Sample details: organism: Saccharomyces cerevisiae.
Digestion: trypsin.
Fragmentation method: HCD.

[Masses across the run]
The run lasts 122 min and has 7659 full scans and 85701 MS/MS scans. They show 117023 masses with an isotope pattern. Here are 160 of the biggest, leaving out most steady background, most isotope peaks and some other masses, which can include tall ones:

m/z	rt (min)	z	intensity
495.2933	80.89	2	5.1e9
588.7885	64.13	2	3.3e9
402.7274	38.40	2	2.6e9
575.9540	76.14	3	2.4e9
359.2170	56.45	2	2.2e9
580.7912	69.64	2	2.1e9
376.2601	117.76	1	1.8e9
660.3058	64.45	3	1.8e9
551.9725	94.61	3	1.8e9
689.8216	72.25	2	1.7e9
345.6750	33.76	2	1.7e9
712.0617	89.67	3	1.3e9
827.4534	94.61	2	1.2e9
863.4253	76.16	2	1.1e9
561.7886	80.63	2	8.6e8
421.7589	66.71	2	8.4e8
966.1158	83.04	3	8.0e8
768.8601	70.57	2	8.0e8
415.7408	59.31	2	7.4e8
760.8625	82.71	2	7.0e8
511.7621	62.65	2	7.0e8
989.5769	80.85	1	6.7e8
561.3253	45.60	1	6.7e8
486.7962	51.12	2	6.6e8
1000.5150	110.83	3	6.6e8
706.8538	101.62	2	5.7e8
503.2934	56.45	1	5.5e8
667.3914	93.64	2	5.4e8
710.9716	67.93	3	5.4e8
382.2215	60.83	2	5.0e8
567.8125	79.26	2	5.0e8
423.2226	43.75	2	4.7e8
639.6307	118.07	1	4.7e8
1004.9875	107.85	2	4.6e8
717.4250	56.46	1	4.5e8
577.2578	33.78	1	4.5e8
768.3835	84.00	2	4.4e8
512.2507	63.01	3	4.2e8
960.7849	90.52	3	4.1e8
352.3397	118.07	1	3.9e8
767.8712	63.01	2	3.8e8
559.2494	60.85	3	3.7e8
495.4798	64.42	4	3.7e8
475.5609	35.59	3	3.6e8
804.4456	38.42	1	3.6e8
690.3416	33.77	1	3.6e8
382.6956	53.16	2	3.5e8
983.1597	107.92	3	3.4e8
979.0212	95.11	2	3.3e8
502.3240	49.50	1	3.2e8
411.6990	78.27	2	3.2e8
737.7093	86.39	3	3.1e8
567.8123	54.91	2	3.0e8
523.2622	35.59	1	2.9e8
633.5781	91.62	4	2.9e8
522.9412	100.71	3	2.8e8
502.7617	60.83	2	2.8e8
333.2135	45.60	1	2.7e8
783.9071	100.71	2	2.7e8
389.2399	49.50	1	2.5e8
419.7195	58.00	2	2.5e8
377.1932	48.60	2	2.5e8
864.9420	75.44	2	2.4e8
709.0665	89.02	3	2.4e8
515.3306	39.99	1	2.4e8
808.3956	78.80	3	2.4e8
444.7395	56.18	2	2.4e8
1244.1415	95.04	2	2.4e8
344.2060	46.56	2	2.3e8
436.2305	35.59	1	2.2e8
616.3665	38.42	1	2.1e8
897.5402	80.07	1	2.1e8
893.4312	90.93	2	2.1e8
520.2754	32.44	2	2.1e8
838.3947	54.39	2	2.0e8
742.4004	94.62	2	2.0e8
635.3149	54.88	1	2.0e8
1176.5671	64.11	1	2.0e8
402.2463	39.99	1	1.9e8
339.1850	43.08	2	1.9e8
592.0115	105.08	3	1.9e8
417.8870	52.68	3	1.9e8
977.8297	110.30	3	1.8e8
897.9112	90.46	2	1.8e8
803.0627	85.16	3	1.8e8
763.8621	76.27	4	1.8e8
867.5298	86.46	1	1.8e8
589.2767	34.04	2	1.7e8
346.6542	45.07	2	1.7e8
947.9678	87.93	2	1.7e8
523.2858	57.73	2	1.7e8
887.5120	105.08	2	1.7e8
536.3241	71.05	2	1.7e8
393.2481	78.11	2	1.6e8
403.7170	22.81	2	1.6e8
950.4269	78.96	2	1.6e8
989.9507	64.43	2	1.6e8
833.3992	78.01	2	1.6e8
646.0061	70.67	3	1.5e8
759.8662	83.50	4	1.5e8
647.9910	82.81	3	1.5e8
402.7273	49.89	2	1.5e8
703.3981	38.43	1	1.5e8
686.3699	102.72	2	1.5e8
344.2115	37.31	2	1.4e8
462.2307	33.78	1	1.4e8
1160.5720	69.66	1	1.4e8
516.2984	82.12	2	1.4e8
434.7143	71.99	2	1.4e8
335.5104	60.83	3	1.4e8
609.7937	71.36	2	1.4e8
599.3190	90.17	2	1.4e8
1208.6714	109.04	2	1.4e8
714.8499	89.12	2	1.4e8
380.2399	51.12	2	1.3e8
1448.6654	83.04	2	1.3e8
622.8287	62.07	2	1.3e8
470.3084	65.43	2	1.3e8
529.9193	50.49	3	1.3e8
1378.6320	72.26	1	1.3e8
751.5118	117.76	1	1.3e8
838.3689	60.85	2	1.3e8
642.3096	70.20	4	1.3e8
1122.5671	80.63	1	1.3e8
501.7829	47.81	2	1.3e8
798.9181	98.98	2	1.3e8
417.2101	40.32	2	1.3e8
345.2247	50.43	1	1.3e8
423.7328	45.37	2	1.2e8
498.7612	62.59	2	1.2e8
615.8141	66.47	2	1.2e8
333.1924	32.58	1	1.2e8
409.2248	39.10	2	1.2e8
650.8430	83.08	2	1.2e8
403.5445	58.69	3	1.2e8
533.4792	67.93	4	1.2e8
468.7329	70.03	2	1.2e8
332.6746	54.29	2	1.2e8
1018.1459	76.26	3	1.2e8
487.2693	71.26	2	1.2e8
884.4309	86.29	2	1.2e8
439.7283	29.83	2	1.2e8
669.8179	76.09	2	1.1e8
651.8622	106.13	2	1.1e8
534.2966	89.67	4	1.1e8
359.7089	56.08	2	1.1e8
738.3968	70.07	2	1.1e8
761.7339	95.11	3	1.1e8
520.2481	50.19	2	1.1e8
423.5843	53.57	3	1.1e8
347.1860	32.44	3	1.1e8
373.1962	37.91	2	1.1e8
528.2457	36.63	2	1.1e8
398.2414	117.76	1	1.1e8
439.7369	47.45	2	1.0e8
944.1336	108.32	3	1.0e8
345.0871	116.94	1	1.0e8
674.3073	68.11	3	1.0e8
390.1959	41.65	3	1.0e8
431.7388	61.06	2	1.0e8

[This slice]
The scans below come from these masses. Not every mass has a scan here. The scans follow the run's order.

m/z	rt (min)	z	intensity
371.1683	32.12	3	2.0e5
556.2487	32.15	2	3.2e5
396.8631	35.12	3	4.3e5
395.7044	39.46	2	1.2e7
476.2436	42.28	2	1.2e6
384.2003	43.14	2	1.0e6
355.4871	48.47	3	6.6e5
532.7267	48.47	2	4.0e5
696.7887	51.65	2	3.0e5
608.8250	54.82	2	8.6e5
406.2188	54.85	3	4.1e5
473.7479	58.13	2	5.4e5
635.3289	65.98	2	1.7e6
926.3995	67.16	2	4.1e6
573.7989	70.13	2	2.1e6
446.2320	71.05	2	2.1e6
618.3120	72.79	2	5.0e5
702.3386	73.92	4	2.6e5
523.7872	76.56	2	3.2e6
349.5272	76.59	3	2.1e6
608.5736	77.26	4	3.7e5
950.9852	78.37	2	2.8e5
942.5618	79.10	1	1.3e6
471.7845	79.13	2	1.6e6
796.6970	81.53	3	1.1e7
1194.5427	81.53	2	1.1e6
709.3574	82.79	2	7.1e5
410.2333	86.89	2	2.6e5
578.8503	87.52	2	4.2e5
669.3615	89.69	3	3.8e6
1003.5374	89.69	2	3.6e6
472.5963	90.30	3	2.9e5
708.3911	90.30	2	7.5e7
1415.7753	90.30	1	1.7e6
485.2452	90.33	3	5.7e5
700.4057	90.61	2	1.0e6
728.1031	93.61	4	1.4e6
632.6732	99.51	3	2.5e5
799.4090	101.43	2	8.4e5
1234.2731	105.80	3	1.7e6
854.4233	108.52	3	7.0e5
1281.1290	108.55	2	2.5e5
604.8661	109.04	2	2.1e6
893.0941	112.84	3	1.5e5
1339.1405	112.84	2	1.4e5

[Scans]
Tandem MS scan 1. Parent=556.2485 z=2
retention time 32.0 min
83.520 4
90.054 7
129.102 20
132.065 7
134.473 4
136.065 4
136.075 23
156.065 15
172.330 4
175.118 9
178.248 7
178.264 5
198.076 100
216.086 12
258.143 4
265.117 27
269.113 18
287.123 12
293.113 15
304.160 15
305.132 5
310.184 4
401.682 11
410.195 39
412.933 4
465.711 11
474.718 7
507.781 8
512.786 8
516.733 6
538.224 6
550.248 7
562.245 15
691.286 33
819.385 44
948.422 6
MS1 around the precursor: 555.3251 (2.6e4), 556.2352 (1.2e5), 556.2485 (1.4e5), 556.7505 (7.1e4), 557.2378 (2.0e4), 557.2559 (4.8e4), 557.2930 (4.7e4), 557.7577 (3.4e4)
Possible peptides:
* YEKEEEER | 99%
Peak annotations:
y1	175.12
y2	304.16
y4	562.25
y5	691.29
y6	819.39
y6^2	410.20
y7	948.42
y7^2	474.72
b2	293.11
b4	550.25
y6-NH3^2	401.68
y7-H2O^2	465.71
a2	265.12
internal-EK	258.14
Imm-Y	136.08

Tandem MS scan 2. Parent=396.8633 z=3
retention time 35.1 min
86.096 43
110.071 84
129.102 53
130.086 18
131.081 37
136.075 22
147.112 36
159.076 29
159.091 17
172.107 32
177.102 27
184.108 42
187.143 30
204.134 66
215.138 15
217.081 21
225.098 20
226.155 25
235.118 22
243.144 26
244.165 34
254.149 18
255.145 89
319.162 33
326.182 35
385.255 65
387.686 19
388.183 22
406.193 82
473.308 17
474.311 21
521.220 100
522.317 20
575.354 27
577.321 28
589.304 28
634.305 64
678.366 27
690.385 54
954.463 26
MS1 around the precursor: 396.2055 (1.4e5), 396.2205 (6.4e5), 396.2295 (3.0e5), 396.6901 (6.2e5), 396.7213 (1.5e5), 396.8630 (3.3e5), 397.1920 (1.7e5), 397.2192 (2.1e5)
Possible peptides:
* HPSESEHPIR | 90%
Peak annotations:
y3	385.26
y4	522.32
y5^2	326.18
y8	954.46
b2	235.12
Imm-L/I	86.10
Imm-H	110.07

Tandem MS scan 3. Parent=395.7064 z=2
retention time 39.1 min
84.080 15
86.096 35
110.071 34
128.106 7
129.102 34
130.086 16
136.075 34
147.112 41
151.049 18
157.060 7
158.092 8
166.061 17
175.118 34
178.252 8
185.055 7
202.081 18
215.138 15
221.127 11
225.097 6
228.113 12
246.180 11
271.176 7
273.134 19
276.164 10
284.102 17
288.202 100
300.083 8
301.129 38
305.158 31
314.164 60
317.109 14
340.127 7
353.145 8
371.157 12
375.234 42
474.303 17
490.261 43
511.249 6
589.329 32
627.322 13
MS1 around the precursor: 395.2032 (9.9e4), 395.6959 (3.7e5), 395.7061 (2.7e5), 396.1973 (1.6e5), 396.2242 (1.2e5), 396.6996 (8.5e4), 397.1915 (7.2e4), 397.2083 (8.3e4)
Possible peptides:
* SNDVVTR | 99%
Peak annotations:
y1	175.12
y2	276.16
y3	375.23
y4	474.30
y5	589.33
b2	202.08
b3	317.11
y1-NH3	158.09
b2-NH3	185.06
b3-NH3	300.08

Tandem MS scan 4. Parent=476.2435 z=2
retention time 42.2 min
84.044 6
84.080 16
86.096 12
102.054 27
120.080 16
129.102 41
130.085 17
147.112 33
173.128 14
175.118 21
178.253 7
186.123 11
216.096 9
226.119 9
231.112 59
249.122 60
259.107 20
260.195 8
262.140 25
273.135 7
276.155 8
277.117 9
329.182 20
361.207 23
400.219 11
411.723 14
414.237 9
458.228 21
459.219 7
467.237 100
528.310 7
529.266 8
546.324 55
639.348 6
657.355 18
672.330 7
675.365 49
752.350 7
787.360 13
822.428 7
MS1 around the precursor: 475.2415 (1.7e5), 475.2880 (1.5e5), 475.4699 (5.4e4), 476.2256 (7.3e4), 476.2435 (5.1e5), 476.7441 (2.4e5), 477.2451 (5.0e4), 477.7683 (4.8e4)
Possible peptides:
* EFEGKVDK | 99%
Peak annotations:
y1	147.11
y2	262.14
y3	361.21
y5	546.32
y6	675.37
y7	822.43
y7^2	411.72
b2	277.12
y1-H2O	129.10
y1-NH3	130.09
y5-H2O	528.31
y6-H2O	657.36
y6-H2O^2	329.18
b2-H2O	259.11
b6-H2O	672.33
b7-H2O	787.36
a1	102.05
a2	249.12
p-H2O^2	467.24
internal-GK	186.12
internal-GKVD	400.22
Imm-E-H2O	84.04
Imm-K-NH3	84.08
Imm-F	120.08

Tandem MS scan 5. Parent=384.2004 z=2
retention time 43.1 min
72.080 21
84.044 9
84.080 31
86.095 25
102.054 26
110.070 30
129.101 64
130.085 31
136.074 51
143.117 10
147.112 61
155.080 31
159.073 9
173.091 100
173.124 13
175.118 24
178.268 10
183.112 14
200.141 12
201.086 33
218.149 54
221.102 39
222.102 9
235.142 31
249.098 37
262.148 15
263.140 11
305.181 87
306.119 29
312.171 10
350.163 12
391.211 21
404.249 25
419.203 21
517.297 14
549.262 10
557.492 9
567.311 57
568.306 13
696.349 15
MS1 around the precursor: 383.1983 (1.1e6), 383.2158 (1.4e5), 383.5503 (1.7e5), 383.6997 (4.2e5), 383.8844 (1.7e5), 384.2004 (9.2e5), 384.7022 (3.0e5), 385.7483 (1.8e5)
Possible peptides:
* AEYVSAK | 99%
Peak annotations:
y1	147.11
y2	218.15
y3	305.18
y4	404.25
y5	567.31
y6	696.35
b2	201.09
y1-H2O	129.10
y1-NH3	130.09
a2	173.09
internal-YV-CO	235.14
internal-YV	263.14
Imm-V	72.08
Imm-E-H2O	84.04
Imm-K-NH3	84.08
Imm-E	102.05
Imm-Y	136.07

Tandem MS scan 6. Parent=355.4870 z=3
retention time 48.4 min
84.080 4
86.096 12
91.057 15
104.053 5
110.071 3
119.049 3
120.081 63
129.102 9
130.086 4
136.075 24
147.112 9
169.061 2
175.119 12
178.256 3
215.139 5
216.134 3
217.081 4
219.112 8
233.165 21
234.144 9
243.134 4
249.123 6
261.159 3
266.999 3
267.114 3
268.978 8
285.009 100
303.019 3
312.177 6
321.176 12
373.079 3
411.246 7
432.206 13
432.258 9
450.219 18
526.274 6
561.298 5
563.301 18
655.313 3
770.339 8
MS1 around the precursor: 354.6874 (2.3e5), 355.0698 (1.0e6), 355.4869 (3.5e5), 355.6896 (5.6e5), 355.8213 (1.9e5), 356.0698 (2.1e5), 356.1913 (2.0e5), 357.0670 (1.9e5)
Possible peptides:
* YMDEDVHR | 99%
Peak annotations:
y1	175.12
y2	312.18
y3	411.25
y4	526.27
y5	655.31
y6	770.34
a2	267.11
Imm-M	104.05
Imm-H	110.07
Imm-Y	136.08

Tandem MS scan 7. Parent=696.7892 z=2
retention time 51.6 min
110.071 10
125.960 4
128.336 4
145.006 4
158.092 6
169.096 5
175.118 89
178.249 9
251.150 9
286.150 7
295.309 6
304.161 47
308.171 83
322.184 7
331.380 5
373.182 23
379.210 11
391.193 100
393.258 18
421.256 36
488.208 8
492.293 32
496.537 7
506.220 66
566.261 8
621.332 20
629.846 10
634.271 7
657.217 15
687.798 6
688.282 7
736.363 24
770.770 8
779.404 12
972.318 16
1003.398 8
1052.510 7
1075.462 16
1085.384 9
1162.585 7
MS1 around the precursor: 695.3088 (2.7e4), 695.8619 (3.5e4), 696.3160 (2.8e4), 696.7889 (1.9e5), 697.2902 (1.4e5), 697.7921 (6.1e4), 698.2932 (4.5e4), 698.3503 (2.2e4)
Possible peptides:
* IGHLAEDC[+47.9847]DSER | 40%
Peak annotations:
y1	175.12
y2	304.16
y3	391.19
y4	506.22
y5	657.22
y8	972.32
b3	308.17
b4	421.26
b5	492.29
b6	621.33
b7	736.36
y1-NH3	158.09
y2-H2O	286.15
y3-H2O	373.18
y4-H2O	488.21
a4	393.26
p-NH3^2	688.28
internal-HL	251.15
internal-GHLA	379.21
Imm-H	110.07

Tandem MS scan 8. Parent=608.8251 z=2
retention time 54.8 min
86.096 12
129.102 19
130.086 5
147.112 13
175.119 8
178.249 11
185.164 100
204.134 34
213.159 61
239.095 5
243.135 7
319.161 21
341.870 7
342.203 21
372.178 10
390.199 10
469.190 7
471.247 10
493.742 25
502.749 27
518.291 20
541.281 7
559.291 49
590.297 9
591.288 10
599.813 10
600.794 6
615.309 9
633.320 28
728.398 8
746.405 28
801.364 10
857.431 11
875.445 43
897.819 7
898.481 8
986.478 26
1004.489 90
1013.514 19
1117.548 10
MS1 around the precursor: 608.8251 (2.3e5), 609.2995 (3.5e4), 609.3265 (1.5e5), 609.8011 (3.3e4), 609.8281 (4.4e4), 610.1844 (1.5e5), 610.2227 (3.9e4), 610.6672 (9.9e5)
Possible peptides:
* VLEEIDKAN(+0.98)GK | 99%
Peak annotations:
y1	147.11
y2	204.13
y3	319.16
y4	390.20
y5	518.29
y6	633.32
y7	746.41
y8	875.45
y9	1004.49
y9^2	502.75
y10^2	559.29
b2	213.16
b3	342.20
b4	471.25
b8	898.48
b9	1013.51
y1-H2O	129.10
y1-NH3	130.09
y6-H2O	615.31
y7-H2O	728.40
y8-H2O	857.43
y9-H2O	986.48
y9-H2O^2	493.74
a2	185.16
p-H2O^2	599.81
internal-LE	243.14
internal-LEE	372.18
Imm-L/I	86.10

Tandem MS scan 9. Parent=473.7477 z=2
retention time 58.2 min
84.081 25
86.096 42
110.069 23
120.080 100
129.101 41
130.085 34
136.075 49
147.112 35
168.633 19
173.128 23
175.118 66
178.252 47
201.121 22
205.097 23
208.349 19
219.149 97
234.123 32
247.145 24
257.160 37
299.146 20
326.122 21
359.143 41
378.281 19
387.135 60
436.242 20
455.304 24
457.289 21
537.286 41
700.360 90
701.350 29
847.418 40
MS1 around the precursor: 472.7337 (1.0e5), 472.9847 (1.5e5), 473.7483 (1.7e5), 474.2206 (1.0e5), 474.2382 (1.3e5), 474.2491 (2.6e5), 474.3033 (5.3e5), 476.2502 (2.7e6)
Possible peptides:
* VFYTTSTK | 99%
Peak annotations:
y1	147.11
y4	436.24
y5	537.29
y6	700.36
y7	847.42
b2	247.15
y1-H2O	129.10
y1-NH3	130.09
a2	219.15
Imm-K-NH3	84.08
Imm-F	120.08
Imm-Y	136.08

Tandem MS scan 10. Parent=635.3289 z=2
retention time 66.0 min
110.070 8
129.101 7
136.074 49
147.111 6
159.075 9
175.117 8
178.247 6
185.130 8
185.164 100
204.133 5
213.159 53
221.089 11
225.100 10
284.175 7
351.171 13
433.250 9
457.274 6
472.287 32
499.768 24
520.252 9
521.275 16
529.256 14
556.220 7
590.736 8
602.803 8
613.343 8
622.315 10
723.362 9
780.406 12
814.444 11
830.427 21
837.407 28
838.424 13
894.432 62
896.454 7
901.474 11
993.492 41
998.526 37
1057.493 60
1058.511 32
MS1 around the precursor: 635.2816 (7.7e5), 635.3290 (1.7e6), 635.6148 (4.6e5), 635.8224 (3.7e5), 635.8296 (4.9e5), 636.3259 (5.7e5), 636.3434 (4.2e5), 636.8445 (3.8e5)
Possible peptides:
* LVYGGGTTGLM(+15.99)GK | 99%
Peak annotations:
y1	147.11
y2	204.13
y3	351.17
y5	521.28
y6	622.32
y7	723.36
y8	780.41
y9	837.41
y10	894.43
y11	1057.49
y11^2	529.26
b2	213.16
b4	433.25
y1-H2O	129.10
y5-CH4SO	457.27
y10-CH4SO	830.43
y11-CH4SO	993.49
y11-H2O^2	520.25
b10-H2O	901.47
a2	185.16
internal-GT	159.08
internal-YG	221.09
Imm-Y	136.07

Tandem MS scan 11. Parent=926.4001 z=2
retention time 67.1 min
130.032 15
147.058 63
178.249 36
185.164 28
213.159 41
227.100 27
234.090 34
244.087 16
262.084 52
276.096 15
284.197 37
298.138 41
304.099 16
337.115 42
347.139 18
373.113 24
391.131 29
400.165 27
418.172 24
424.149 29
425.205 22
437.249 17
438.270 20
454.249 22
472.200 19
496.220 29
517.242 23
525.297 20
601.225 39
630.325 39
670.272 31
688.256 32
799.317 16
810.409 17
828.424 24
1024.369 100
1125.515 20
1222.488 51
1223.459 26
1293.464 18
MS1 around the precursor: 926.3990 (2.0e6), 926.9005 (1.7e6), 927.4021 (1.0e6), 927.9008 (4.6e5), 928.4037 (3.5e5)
Possible peptides:
* VIAC[+71.0371]TAPTPEAC[+71.0371]ESC[+71.0371]SG | 90%
Peak annotations:
y3	337.12
y4	424.15
y9	1024.37
y11	1222.49
b2	213.16
b3	284.20
b6	630.33
b8	828.42
b8-H2O	810.41
a2	185.16
internal-PEA	298.14
internal-AC[+71.0371]T	347.14
internal-AC[+71.0371]TA	418.17
internal-PTPE	425.21
internal-PEAC[+71.0371]E	601.23
internal-PEAC[+71.0371]ES	688.26

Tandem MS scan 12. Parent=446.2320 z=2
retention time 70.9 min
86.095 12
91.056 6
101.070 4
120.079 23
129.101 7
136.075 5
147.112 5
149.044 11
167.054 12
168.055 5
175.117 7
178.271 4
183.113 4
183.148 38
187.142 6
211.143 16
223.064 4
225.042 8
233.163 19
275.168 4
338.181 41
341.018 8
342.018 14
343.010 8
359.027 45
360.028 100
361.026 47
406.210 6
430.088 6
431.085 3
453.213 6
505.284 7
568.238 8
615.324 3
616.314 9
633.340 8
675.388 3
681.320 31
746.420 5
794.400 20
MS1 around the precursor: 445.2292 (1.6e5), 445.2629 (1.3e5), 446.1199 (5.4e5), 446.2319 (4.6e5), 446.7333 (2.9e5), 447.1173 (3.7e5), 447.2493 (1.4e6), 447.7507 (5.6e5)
Possible peptides:
* PLIDDYR | 99%
Peak annotations:
y1	175.12
y2	338.18
y3	453.21
y4	568.24
y5	681.32
y6	794.40
b2	211.14
a2	183.15
Imm-L/I	86.10
Imm-Y	136.08

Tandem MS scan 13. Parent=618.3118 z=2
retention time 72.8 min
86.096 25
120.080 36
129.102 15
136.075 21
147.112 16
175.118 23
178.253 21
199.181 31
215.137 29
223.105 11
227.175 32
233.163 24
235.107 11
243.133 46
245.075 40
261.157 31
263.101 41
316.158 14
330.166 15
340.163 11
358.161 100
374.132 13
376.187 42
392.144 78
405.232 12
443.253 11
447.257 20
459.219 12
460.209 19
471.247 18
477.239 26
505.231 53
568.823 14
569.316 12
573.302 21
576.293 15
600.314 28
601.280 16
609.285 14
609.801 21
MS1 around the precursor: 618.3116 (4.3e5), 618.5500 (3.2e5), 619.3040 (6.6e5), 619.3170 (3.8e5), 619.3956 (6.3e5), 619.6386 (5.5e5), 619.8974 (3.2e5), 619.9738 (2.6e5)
Possible peptides:
* DLELFIEDNK | 95%
Peak annotations:
y1	147.11
y2	261.16
y3	376.19
y4	505.23
b3	358.16
b4	471.25
y1-H2O	129.10
y5-NH3	601.28
b5-H2O	600.31
a3	330.17
a4	443.25
p-NH3^2	609.80
Imm-L/I	86.10
Imm-F	120.08

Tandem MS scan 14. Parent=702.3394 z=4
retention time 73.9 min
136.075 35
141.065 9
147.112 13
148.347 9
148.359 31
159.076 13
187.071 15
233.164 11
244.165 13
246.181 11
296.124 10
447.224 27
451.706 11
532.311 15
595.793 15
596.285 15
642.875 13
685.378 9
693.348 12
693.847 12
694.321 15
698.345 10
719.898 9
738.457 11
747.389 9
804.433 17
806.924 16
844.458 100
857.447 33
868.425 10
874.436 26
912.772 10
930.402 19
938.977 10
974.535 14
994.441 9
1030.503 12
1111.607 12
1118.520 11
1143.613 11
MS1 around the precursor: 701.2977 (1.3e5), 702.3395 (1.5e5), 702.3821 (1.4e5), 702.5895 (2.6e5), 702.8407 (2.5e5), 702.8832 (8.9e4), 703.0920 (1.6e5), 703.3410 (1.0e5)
Possible peptides:
* ADYESHNLYTC[+71.0371]EVVHK[+42.0106]TSSSPVVK | 40%
Peak annotations:
y1	147.11
y2	246.18
y10	1111.61
y13^2	719.90
y14^2	806.92
y15^2	857.45
y16^2	938.98
b2	187.07
b8	930.40
y7-H2O	685.38
a2	159.08
Imm-Y	136.08

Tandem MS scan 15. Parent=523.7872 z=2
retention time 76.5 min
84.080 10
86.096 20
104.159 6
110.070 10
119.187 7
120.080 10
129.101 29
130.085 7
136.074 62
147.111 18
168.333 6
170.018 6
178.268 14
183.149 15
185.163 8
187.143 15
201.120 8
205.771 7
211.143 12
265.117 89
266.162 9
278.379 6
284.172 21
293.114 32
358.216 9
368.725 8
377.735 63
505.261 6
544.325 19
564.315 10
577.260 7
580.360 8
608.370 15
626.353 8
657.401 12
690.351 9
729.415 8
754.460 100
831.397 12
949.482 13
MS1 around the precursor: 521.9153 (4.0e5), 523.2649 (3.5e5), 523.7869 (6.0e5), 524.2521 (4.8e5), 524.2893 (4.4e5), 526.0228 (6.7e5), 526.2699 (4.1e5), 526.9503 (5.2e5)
Possible peptides:
* YEPLFLHK | 99%
Peak annotations:
y1	147.11
y2	284.17
y4	544.33
y5	657.40
y6	754.46
y6^2	377.74
b2	293.11
y1-H2O	129.10
y1-NH3	130.09
y2-H2O	266.16
a2	265.12
internal-PL-CO	183.15
internal-PL	211.14
internal-PLF	358.22
Imm-K-NH3	84.08
Imm-L/I	86.10
Imm-H	110.07
Imm-F	120.08
Imm-Y	136.07

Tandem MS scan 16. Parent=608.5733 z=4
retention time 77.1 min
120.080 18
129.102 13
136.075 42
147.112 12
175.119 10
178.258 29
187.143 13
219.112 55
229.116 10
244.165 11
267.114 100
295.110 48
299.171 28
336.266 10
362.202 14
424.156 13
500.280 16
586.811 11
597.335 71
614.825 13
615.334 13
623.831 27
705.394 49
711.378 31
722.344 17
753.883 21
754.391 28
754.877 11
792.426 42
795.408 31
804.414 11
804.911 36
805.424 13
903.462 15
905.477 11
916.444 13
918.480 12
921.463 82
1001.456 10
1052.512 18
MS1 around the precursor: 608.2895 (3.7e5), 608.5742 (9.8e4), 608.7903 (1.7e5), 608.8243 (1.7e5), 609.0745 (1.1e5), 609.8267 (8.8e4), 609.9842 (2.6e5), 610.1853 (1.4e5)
Possible peptides:
* HETPLNIRPTSPYTLNPPVER | 90%
Peak annotations:
y1	175.12
y4	500.28
y5	597.34
y5^2	299.17
y6	711.38
b7	805.42
b11^2	623.83
b13^2	753.88
b14^2	804.41
b11-H2O^2	614.83
b14-H2O^2	795.41
internal-VE	229.12
Imm-Y	136.08
b13^2 13C	754.39
Probable second peptide in the scan: YMESPFVNTK, 2+, precursor 608.29. Ions: y1 147.11, b2 295.11, y3 362.20, b3 424.16, y6 705.39, y7 792.43, y8 921.46, y9 1052.51

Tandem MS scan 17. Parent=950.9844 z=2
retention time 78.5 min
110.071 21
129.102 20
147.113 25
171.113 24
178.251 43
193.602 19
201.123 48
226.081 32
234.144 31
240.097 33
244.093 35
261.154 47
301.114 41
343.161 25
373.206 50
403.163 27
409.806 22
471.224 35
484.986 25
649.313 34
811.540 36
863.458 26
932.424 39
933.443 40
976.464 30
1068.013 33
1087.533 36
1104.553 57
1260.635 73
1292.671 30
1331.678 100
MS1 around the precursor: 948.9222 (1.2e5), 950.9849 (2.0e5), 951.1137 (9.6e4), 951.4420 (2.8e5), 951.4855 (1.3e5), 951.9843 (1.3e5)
Possible peptides:
* AVNEGVAGVQLDVSETANK | 90%
Peak annotations:
y1	147.11
y2	261.15
y6	649.31
y10	1104.55
y12	1260.64
y13	1331.68
b2	171.11
b5	471.22
y1-H2O	129.10
y10-NH3	1087.53
internal-NEG	301.11
internal-VNE	343.16

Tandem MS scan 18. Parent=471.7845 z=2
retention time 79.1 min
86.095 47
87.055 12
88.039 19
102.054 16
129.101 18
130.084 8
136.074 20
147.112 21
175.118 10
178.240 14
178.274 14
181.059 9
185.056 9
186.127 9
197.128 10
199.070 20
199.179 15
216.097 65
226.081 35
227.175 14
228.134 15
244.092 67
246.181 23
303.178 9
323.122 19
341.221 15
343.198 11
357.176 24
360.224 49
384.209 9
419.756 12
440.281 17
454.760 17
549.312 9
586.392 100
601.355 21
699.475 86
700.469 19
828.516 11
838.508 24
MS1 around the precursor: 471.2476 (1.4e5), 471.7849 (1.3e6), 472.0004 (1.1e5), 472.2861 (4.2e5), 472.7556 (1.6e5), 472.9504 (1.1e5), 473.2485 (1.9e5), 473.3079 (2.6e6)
Possible peptides:
* NELLINVK | 90%
* NEILINVK | 5%
Peak annotations for the first candidate:
y1	147.11
y2	246.18
y3	360.22
y5	586.39
y6	699.48
y7	828.52
b2	244.09
b3	357.18
y1-H2O	129.10
y1-NH3	130.08
y3-NH3	343.20
b2-H2O	226.08
a1	87.06
a2	216.10
internal-LL-CO	199.18
internal-LL	227.18
internal-IN	228.13
Imm-L/I	86.10
Imm-E	102.05

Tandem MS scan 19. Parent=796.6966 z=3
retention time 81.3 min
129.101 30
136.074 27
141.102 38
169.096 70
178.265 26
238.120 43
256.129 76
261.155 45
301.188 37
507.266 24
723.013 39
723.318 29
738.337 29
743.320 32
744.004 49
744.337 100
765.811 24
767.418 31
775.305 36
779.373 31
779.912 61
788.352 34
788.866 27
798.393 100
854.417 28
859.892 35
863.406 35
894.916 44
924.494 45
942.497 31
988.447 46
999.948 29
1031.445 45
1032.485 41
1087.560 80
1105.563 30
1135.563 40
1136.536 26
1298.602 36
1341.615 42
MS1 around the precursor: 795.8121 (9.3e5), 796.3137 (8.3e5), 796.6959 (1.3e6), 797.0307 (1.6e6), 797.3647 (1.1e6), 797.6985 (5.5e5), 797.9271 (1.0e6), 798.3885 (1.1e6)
Possible peptides:
* GTPASWASM(+15.99)NAYSGHSFIM(+15.99)VNK | 90%
Peak annotations:
y2	261.16
y4	507.27
y6	767.42
y10	1135.56
y11	1298.60
y16^2	894.92
y18^2	1031.45
y20^3	744.00
b3	256.13
y1-H2O	129.10
b3-H2O	238.12
Imm-Y	136.07
y20^3 13C	744.34

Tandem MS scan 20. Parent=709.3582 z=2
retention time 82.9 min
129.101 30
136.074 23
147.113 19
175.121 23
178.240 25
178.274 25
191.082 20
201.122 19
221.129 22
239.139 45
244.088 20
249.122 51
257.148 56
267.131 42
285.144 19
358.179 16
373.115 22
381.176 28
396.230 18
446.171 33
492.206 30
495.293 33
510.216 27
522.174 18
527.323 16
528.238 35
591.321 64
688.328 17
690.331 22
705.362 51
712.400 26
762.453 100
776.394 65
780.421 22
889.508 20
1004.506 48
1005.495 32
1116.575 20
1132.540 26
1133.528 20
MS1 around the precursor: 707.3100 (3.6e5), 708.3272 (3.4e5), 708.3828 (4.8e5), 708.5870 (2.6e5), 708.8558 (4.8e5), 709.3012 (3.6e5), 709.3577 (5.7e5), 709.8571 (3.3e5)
Possible peptides: unidentified

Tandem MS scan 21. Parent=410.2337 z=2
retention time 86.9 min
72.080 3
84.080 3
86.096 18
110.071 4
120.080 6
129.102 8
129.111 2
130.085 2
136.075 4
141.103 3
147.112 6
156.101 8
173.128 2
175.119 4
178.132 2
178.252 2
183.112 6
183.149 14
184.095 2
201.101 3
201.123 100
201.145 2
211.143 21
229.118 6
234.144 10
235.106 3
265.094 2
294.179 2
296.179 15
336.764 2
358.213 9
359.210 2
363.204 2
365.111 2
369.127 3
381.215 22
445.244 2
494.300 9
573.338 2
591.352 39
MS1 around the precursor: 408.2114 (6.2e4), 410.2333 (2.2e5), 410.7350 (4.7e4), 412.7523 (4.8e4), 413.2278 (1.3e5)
Possible peptides:
* DIPLFSK | 90%
Peak annotations:
y1	147.11
y2	234.14
y3	381.22
y4	494.30
y5	591.35
y5^2	296.18
b2	229.12
y1-H2O	129.10
y1-NH3	130.09
y3-H2O	363.20
y5-H2O	573.34
a2	201.12
internal-IP-CO	183.15
internal-IP	211.14
internal-FS	235.11
internal-PLF	358.21
internal-PLFS	445.24
Imm-K-NH3	84.08
Imm-L/I	86.10
Imm-F	120.08

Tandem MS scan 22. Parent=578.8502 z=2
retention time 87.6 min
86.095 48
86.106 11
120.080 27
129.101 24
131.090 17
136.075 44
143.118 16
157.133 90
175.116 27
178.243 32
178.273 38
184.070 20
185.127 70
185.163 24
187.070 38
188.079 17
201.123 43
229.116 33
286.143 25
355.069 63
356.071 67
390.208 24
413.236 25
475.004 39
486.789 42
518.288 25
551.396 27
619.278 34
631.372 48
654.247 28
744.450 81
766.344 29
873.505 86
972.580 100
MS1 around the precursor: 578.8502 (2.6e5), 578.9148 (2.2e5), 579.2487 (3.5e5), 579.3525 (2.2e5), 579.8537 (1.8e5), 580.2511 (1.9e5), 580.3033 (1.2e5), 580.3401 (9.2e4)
Possible peptides:
* LAIDLLKENK | 90%
Peak annotations:
y4	518.29
y5	631.37
y6	744.45
y8^2	486.79
b2	185.13
b4	413.24
y1-H2O	129.10
a2	157.13
Imm-L/I	86.10

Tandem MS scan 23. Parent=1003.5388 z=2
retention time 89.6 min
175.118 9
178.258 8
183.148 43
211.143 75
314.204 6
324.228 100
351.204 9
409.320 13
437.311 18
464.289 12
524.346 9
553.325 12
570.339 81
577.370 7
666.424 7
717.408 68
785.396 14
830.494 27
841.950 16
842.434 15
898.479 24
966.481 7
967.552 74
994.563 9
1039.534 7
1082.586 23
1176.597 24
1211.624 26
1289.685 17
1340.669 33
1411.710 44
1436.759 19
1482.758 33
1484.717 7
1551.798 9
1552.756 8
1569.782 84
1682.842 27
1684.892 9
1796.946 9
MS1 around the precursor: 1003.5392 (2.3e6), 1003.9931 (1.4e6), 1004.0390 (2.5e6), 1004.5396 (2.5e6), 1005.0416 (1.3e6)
Possible peptides:
* PILISAAEEDHIFPANLR | 99%
Peak annotations:
y1	175.12
y5	570.34
y6	717.41
y7	830.49
y8	967.55
y9	1082.59
y10	1211.62
y11	1340.67
y12	1411.71
y13	1482.76
y14	1569.78
y14^2	785.40
y15	1682.84
y15^2	841.95
y16^2	898.48
b2	211.14
b3	324.23
b4	437.31
b5	524.35
b7	666.42
b10	1039.53
b11	1176.60
b12	1289.69
b13	1436.76
y14-NH3	1552.76
b6-H2O	577.37
a2	183.15
a4	409.32

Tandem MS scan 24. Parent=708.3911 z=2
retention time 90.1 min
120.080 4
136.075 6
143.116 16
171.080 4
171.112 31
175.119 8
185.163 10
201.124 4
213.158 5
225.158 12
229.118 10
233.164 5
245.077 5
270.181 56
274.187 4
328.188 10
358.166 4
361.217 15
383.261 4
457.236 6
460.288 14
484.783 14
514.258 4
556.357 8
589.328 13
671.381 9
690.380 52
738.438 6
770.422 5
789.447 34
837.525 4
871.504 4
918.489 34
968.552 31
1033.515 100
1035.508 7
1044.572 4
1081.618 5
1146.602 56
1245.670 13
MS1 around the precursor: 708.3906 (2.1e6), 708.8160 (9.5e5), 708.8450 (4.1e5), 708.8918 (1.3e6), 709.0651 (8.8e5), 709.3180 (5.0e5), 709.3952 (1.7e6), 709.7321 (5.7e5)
Possible peptides:
* GIVLDEVTEVSVR | 99%
Peak annotations:
y1	175.12
y2	274.19
y3	361.22
y4	460.29
y5	589.33
y6	690.38
y7	789.45
y8	918.49
y9	1033.52
y10	1146.60
y11	1245.67
b2	171.11
b3	270.18
b4	383.26
a2	143.12
internal-IV-CO	185.16
internal-VT	201.12
internal-IV	213.16
internal-LD	229.12
internal-DE	245.08
internal-VLD	328.19

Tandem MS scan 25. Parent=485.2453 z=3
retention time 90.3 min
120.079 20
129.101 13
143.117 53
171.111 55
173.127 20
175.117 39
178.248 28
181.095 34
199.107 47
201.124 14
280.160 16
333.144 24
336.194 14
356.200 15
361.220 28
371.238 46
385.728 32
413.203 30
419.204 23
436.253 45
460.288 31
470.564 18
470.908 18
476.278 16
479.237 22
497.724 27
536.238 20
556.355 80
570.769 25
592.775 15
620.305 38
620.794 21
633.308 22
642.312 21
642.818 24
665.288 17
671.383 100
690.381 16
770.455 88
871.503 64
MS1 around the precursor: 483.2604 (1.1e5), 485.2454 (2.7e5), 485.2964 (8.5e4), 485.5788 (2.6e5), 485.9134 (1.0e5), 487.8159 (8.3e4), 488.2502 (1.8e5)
Compared with scan 24, this peptide measures about 37.95 Da heavier. Shared peaks include that scan's b2, y1, y3, y4 and y6.
Possible peptides:
* GIVLDEVTEVSVR with a calcium ion in place of two protons (+37.947 Da); the site is not settled | 90%
Peak annotations:
y1	175.12
y3	361.22
y4	460.29
y6	690.38
y10^2	592.78
y11^2	642.31
b2	171.11
b5	536.24
b6	665.29
y11-H2O^2	633.31
a2	143.12
p-H2O^3	479.24
y11^2 13C	642.82

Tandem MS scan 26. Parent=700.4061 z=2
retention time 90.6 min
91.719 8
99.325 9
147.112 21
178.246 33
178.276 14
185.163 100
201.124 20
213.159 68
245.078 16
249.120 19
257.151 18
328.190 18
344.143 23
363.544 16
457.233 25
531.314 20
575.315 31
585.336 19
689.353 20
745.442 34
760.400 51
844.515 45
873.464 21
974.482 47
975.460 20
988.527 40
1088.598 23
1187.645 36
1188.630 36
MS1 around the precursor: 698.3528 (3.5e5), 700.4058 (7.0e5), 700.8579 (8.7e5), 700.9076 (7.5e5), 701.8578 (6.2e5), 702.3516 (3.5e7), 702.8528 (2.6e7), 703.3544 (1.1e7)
Possible peptides:
* VIDEVVSGDILIK | 99%
Peak annotations:
y1	147.11
y7	745.44
y8	844.52
y11	1187.65
b2	213.16
b3	328.19
b4	457.23
y11-H2O^2	585.34
a2	185.16
internal-DE	245.08
internal-DEV	344.14

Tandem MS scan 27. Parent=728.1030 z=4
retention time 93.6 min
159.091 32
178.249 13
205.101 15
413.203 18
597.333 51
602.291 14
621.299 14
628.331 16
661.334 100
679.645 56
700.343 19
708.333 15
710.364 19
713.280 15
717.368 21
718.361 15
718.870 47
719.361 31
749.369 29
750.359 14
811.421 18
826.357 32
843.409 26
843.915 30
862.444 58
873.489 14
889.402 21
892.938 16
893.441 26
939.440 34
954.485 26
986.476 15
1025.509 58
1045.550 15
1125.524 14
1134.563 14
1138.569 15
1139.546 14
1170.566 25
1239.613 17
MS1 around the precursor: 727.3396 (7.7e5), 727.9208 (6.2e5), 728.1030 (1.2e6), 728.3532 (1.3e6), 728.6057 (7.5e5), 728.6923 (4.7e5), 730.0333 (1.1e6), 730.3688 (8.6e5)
Possible peptides:
* TMNHNDLIWVHDYHLM(+15.99)LVPEM(+15.99)LR | 90%
Peak annotations:
y5	661.33
y7	873.49
y11^2	717.37
y13^2	843.41
y14^2	892.94
b6	713.28
b7	826.36
b8	939.44
b9	1125.52
b16^3	679.65
b18^3	750.36
y5-CH4SO	597.33
a2	205.10
Imm-W	159.09
y13^2 13C	843.92
y14^2 13C	893.44

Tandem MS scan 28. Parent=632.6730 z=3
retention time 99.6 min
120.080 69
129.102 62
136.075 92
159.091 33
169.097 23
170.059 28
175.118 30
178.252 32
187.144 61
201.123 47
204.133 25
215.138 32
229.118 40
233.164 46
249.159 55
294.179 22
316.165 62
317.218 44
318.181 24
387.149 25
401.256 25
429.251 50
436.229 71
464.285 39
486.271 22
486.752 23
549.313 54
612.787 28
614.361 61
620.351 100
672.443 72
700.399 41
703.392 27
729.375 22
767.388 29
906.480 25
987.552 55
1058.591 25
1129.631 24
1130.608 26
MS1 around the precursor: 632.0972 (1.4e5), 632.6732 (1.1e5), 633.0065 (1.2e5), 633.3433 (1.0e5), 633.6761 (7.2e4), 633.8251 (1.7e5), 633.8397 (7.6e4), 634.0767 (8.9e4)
Possible peptides:
* KLLGFLPSSDAM(+15.99)AIFNR | 90%
Peak annotations:
y1	175.12
y3	436.23
y4	549.31
y5	620.35
y6	767.39
y11^2	612.79
b6	672.44
b10	1058.59
b11	1129.63
y6-CH4SO	703.39
internal-LGF	318.18
internal-PSSD	387.15
Imm-F	120.08

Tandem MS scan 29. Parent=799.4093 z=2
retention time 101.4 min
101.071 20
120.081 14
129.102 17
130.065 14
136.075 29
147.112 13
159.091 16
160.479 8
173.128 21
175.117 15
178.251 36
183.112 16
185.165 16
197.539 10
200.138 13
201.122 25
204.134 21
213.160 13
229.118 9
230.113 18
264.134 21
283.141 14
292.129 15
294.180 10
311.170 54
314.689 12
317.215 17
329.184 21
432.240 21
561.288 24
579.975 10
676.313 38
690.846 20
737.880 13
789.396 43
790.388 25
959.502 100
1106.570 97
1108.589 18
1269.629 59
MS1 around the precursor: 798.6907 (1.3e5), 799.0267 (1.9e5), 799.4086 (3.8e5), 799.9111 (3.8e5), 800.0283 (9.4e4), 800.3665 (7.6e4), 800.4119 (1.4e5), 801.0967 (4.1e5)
Possible peptides:
* VTQYFGLLN(+0.98)EDLGK | 99%
Peak annotations:
y1	147.11
y2	204.13
y3	317.22
y4	432.24
y5	561.29
y6	676.31
y7	789.40
y9	959.50
y10	1106.57
y11	1269.63
b2	201.12
b3	329.18
y1-H2O	129.10
b2-H2O	183.11
b3-H2O	311.17
a2	173.13
internal-LN(+0.98)	229.12
internal-TQ	230.11
internal-QY-CO	264.13
internal-QY	292.13
Imm-Q	101.07
Imm-F	120.08
Imm-Y	136.08

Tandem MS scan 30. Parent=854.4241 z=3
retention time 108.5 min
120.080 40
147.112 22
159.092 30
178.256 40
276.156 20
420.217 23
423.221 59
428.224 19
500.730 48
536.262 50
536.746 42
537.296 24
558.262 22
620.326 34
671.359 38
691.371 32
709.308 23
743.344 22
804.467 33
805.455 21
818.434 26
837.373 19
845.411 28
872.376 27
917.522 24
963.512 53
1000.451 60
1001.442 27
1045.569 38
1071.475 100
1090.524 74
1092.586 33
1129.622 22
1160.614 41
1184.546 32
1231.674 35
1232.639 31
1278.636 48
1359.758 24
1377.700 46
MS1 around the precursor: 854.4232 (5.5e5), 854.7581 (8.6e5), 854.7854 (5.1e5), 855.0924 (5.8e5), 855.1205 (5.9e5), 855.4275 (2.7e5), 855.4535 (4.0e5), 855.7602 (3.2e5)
Possible peptides:
* VEHVEDYQAIVDAEWQLIFEK | 99%
Peak annotations:
y1	147.11
y2	276.16
y3	423.22
y7	963.51
y8	1092.59
y10	1278.64
y11	1377.70
b6	709.31
b7	872.38
b8	1000.45
b8^2	500.73
b9	1071.48
b10	1184.55
Imm-F	120.08
Imm-W	159.09

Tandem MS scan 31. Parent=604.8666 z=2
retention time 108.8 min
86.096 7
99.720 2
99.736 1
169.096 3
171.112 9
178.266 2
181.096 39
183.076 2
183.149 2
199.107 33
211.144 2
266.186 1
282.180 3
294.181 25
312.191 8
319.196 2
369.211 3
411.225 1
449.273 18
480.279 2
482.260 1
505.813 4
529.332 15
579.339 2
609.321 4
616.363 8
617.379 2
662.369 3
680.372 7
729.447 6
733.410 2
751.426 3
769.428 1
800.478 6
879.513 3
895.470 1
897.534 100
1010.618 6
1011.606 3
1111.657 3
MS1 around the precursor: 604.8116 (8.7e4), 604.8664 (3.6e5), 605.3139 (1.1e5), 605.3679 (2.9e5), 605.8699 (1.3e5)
Possible peptides:
* PTIPALSPLTAK | 99%
Peak annotations:
y3	319.20
y5	529.33
y6	616.36
y7	729.45
y8	800.48
y9	897.53
y9^2	449.27
y10	1010.62
y10^2	505.81
y11	1111.66
b2	199.11
b3	312.19
b5	480.28
b2-H2O	181.10
b3-H2O	294.18
a2	171.11
internal-PA	169.10
internal-IP-CO	183.15
internal-IP	211.14
internal-IPA	282.18
internal-PALS	369.21
Imm-L/I	86.10

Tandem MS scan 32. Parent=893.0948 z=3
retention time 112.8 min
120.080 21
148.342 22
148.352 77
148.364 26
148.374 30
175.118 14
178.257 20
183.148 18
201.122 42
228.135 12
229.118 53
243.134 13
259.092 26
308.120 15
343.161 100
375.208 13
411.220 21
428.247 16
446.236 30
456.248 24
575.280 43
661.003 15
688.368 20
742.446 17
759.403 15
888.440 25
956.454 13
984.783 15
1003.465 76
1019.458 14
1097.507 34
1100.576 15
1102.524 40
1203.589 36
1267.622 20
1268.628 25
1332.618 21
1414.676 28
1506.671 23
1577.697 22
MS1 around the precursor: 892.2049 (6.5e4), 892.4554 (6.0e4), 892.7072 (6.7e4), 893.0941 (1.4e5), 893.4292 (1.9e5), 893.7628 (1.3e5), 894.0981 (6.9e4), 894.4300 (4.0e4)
Possible peptides:
* DINIPIAESFAC[+71.0371]ETVDEALEAAER | 90%
Peak annotations:
y1	175.12
y4	446.24
y5	575.28
y6	688.37
y7	759.40
y8	888.44
y9	1003.47
y10	1102.52
y11	1203.59
y12	1332.62
y13	1506.67
y14	1577.70
b2	229.12
b3	343.16
b4	456.25
b10	1100.58
a2	201.12
a4	428.25
internal-IN	228.14
internal-LE	243.13
internal-PIAE	411.22
Imm-F	120.08

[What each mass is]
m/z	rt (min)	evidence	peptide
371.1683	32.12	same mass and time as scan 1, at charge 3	YEKEEEER
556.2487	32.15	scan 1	YEKEEEER
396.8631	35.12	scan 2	HPSESEHPIR
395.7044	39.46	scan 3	SNDVVTR
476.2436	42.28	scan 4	EFEGKVDK
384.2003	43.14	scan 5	AEYVSAK
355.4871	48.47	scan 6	YMDEDVHR
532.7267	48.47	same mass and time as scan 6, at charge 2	YMDEDVHR
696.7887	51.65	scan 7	IGHLAEDC[+47.9847]DSER (only a guess)
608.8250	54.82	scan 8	VLEEIDKAN(+0.98)GK
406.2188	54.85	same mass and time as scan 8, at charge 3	VLEEIDKAN(+0.98)GK
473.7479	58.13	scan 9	VFYTTSTK
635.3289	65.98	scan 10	LVYGGGTTGLM(+15.99)GK
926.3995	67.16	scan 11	VIAC[+71.0371]TAPTPEAC[+71.0371]ESC[+71.0371]SG
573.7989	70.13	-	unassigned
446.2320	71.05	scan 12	PLIDDYR
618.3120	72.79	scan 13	DLELFIEDNK
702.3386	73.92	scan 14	ADYESHNLYTC[+71.0371]EVVHK[+42.0106]TSSSPVVK (only a guess)
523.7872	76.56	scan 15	YEPLFLHK
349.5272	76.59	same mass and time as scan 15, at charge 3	YEPLFLHK
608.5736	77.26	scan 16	HETPLNIRPTSPYTLNPPVER
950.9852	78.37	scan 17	AVNEGVAGVQLDVSETANK
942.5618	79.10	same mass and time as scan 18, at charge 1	NELLINVK
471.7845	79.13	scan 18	NELLINVK
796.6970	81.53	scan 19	GTPASWASM(+15.99)NAYSGHSFIM(+15.99)VNK
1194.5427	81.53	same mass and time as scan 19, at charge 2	GTPASWASM(+15.99)NAYSGHSFIM(+15.99)VNK
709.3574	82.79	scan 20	unassigned
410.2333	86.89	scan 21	DIPLFSK
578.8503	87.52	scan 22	LAIDLLKENK
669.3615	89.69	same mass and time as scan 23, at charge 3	PILISAAEEDHIFPANLR
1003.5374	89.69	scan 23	PILISAAEEDHIFPANLR
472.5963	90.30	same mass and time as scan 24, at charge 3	GIVLDEVTEVSVR
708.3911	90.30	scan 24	GIVLDEVTEVSVR
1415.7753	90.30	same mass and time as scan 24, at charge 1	GIVLDEVTEVSVR
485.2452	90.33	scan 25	GIVLDEVTEVSVR plus a calcium ion in place of two protons (+37.947 Da), site not determined
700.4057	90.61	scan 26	VIDEVVSGDILIK
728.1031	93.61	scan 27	TMNHNDLIWVHDYHLM(+15.99)LVPEM(+15.99)LR
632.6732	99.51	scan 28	KLLGFLPSSDAM(+15.99)AIFNR
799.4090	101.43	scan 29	VTQYFGLLN(+0.98)EDLGK
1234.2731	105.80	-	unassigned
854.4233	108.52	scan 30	VEHVEDYQAIVDAEWQLIFEK
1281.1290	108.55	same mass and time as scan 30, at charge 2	VEHVEDYQAIVDAEWQLIFEK
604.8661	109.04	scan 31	PTIPALSPLTAK
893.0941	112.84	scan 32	DINIPIAESFAC[+71.0371]ETVDEALEAAER
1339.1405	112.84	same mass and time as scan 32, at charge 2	DINIPIAESFAC[+71.0371]ETVDEALEAAER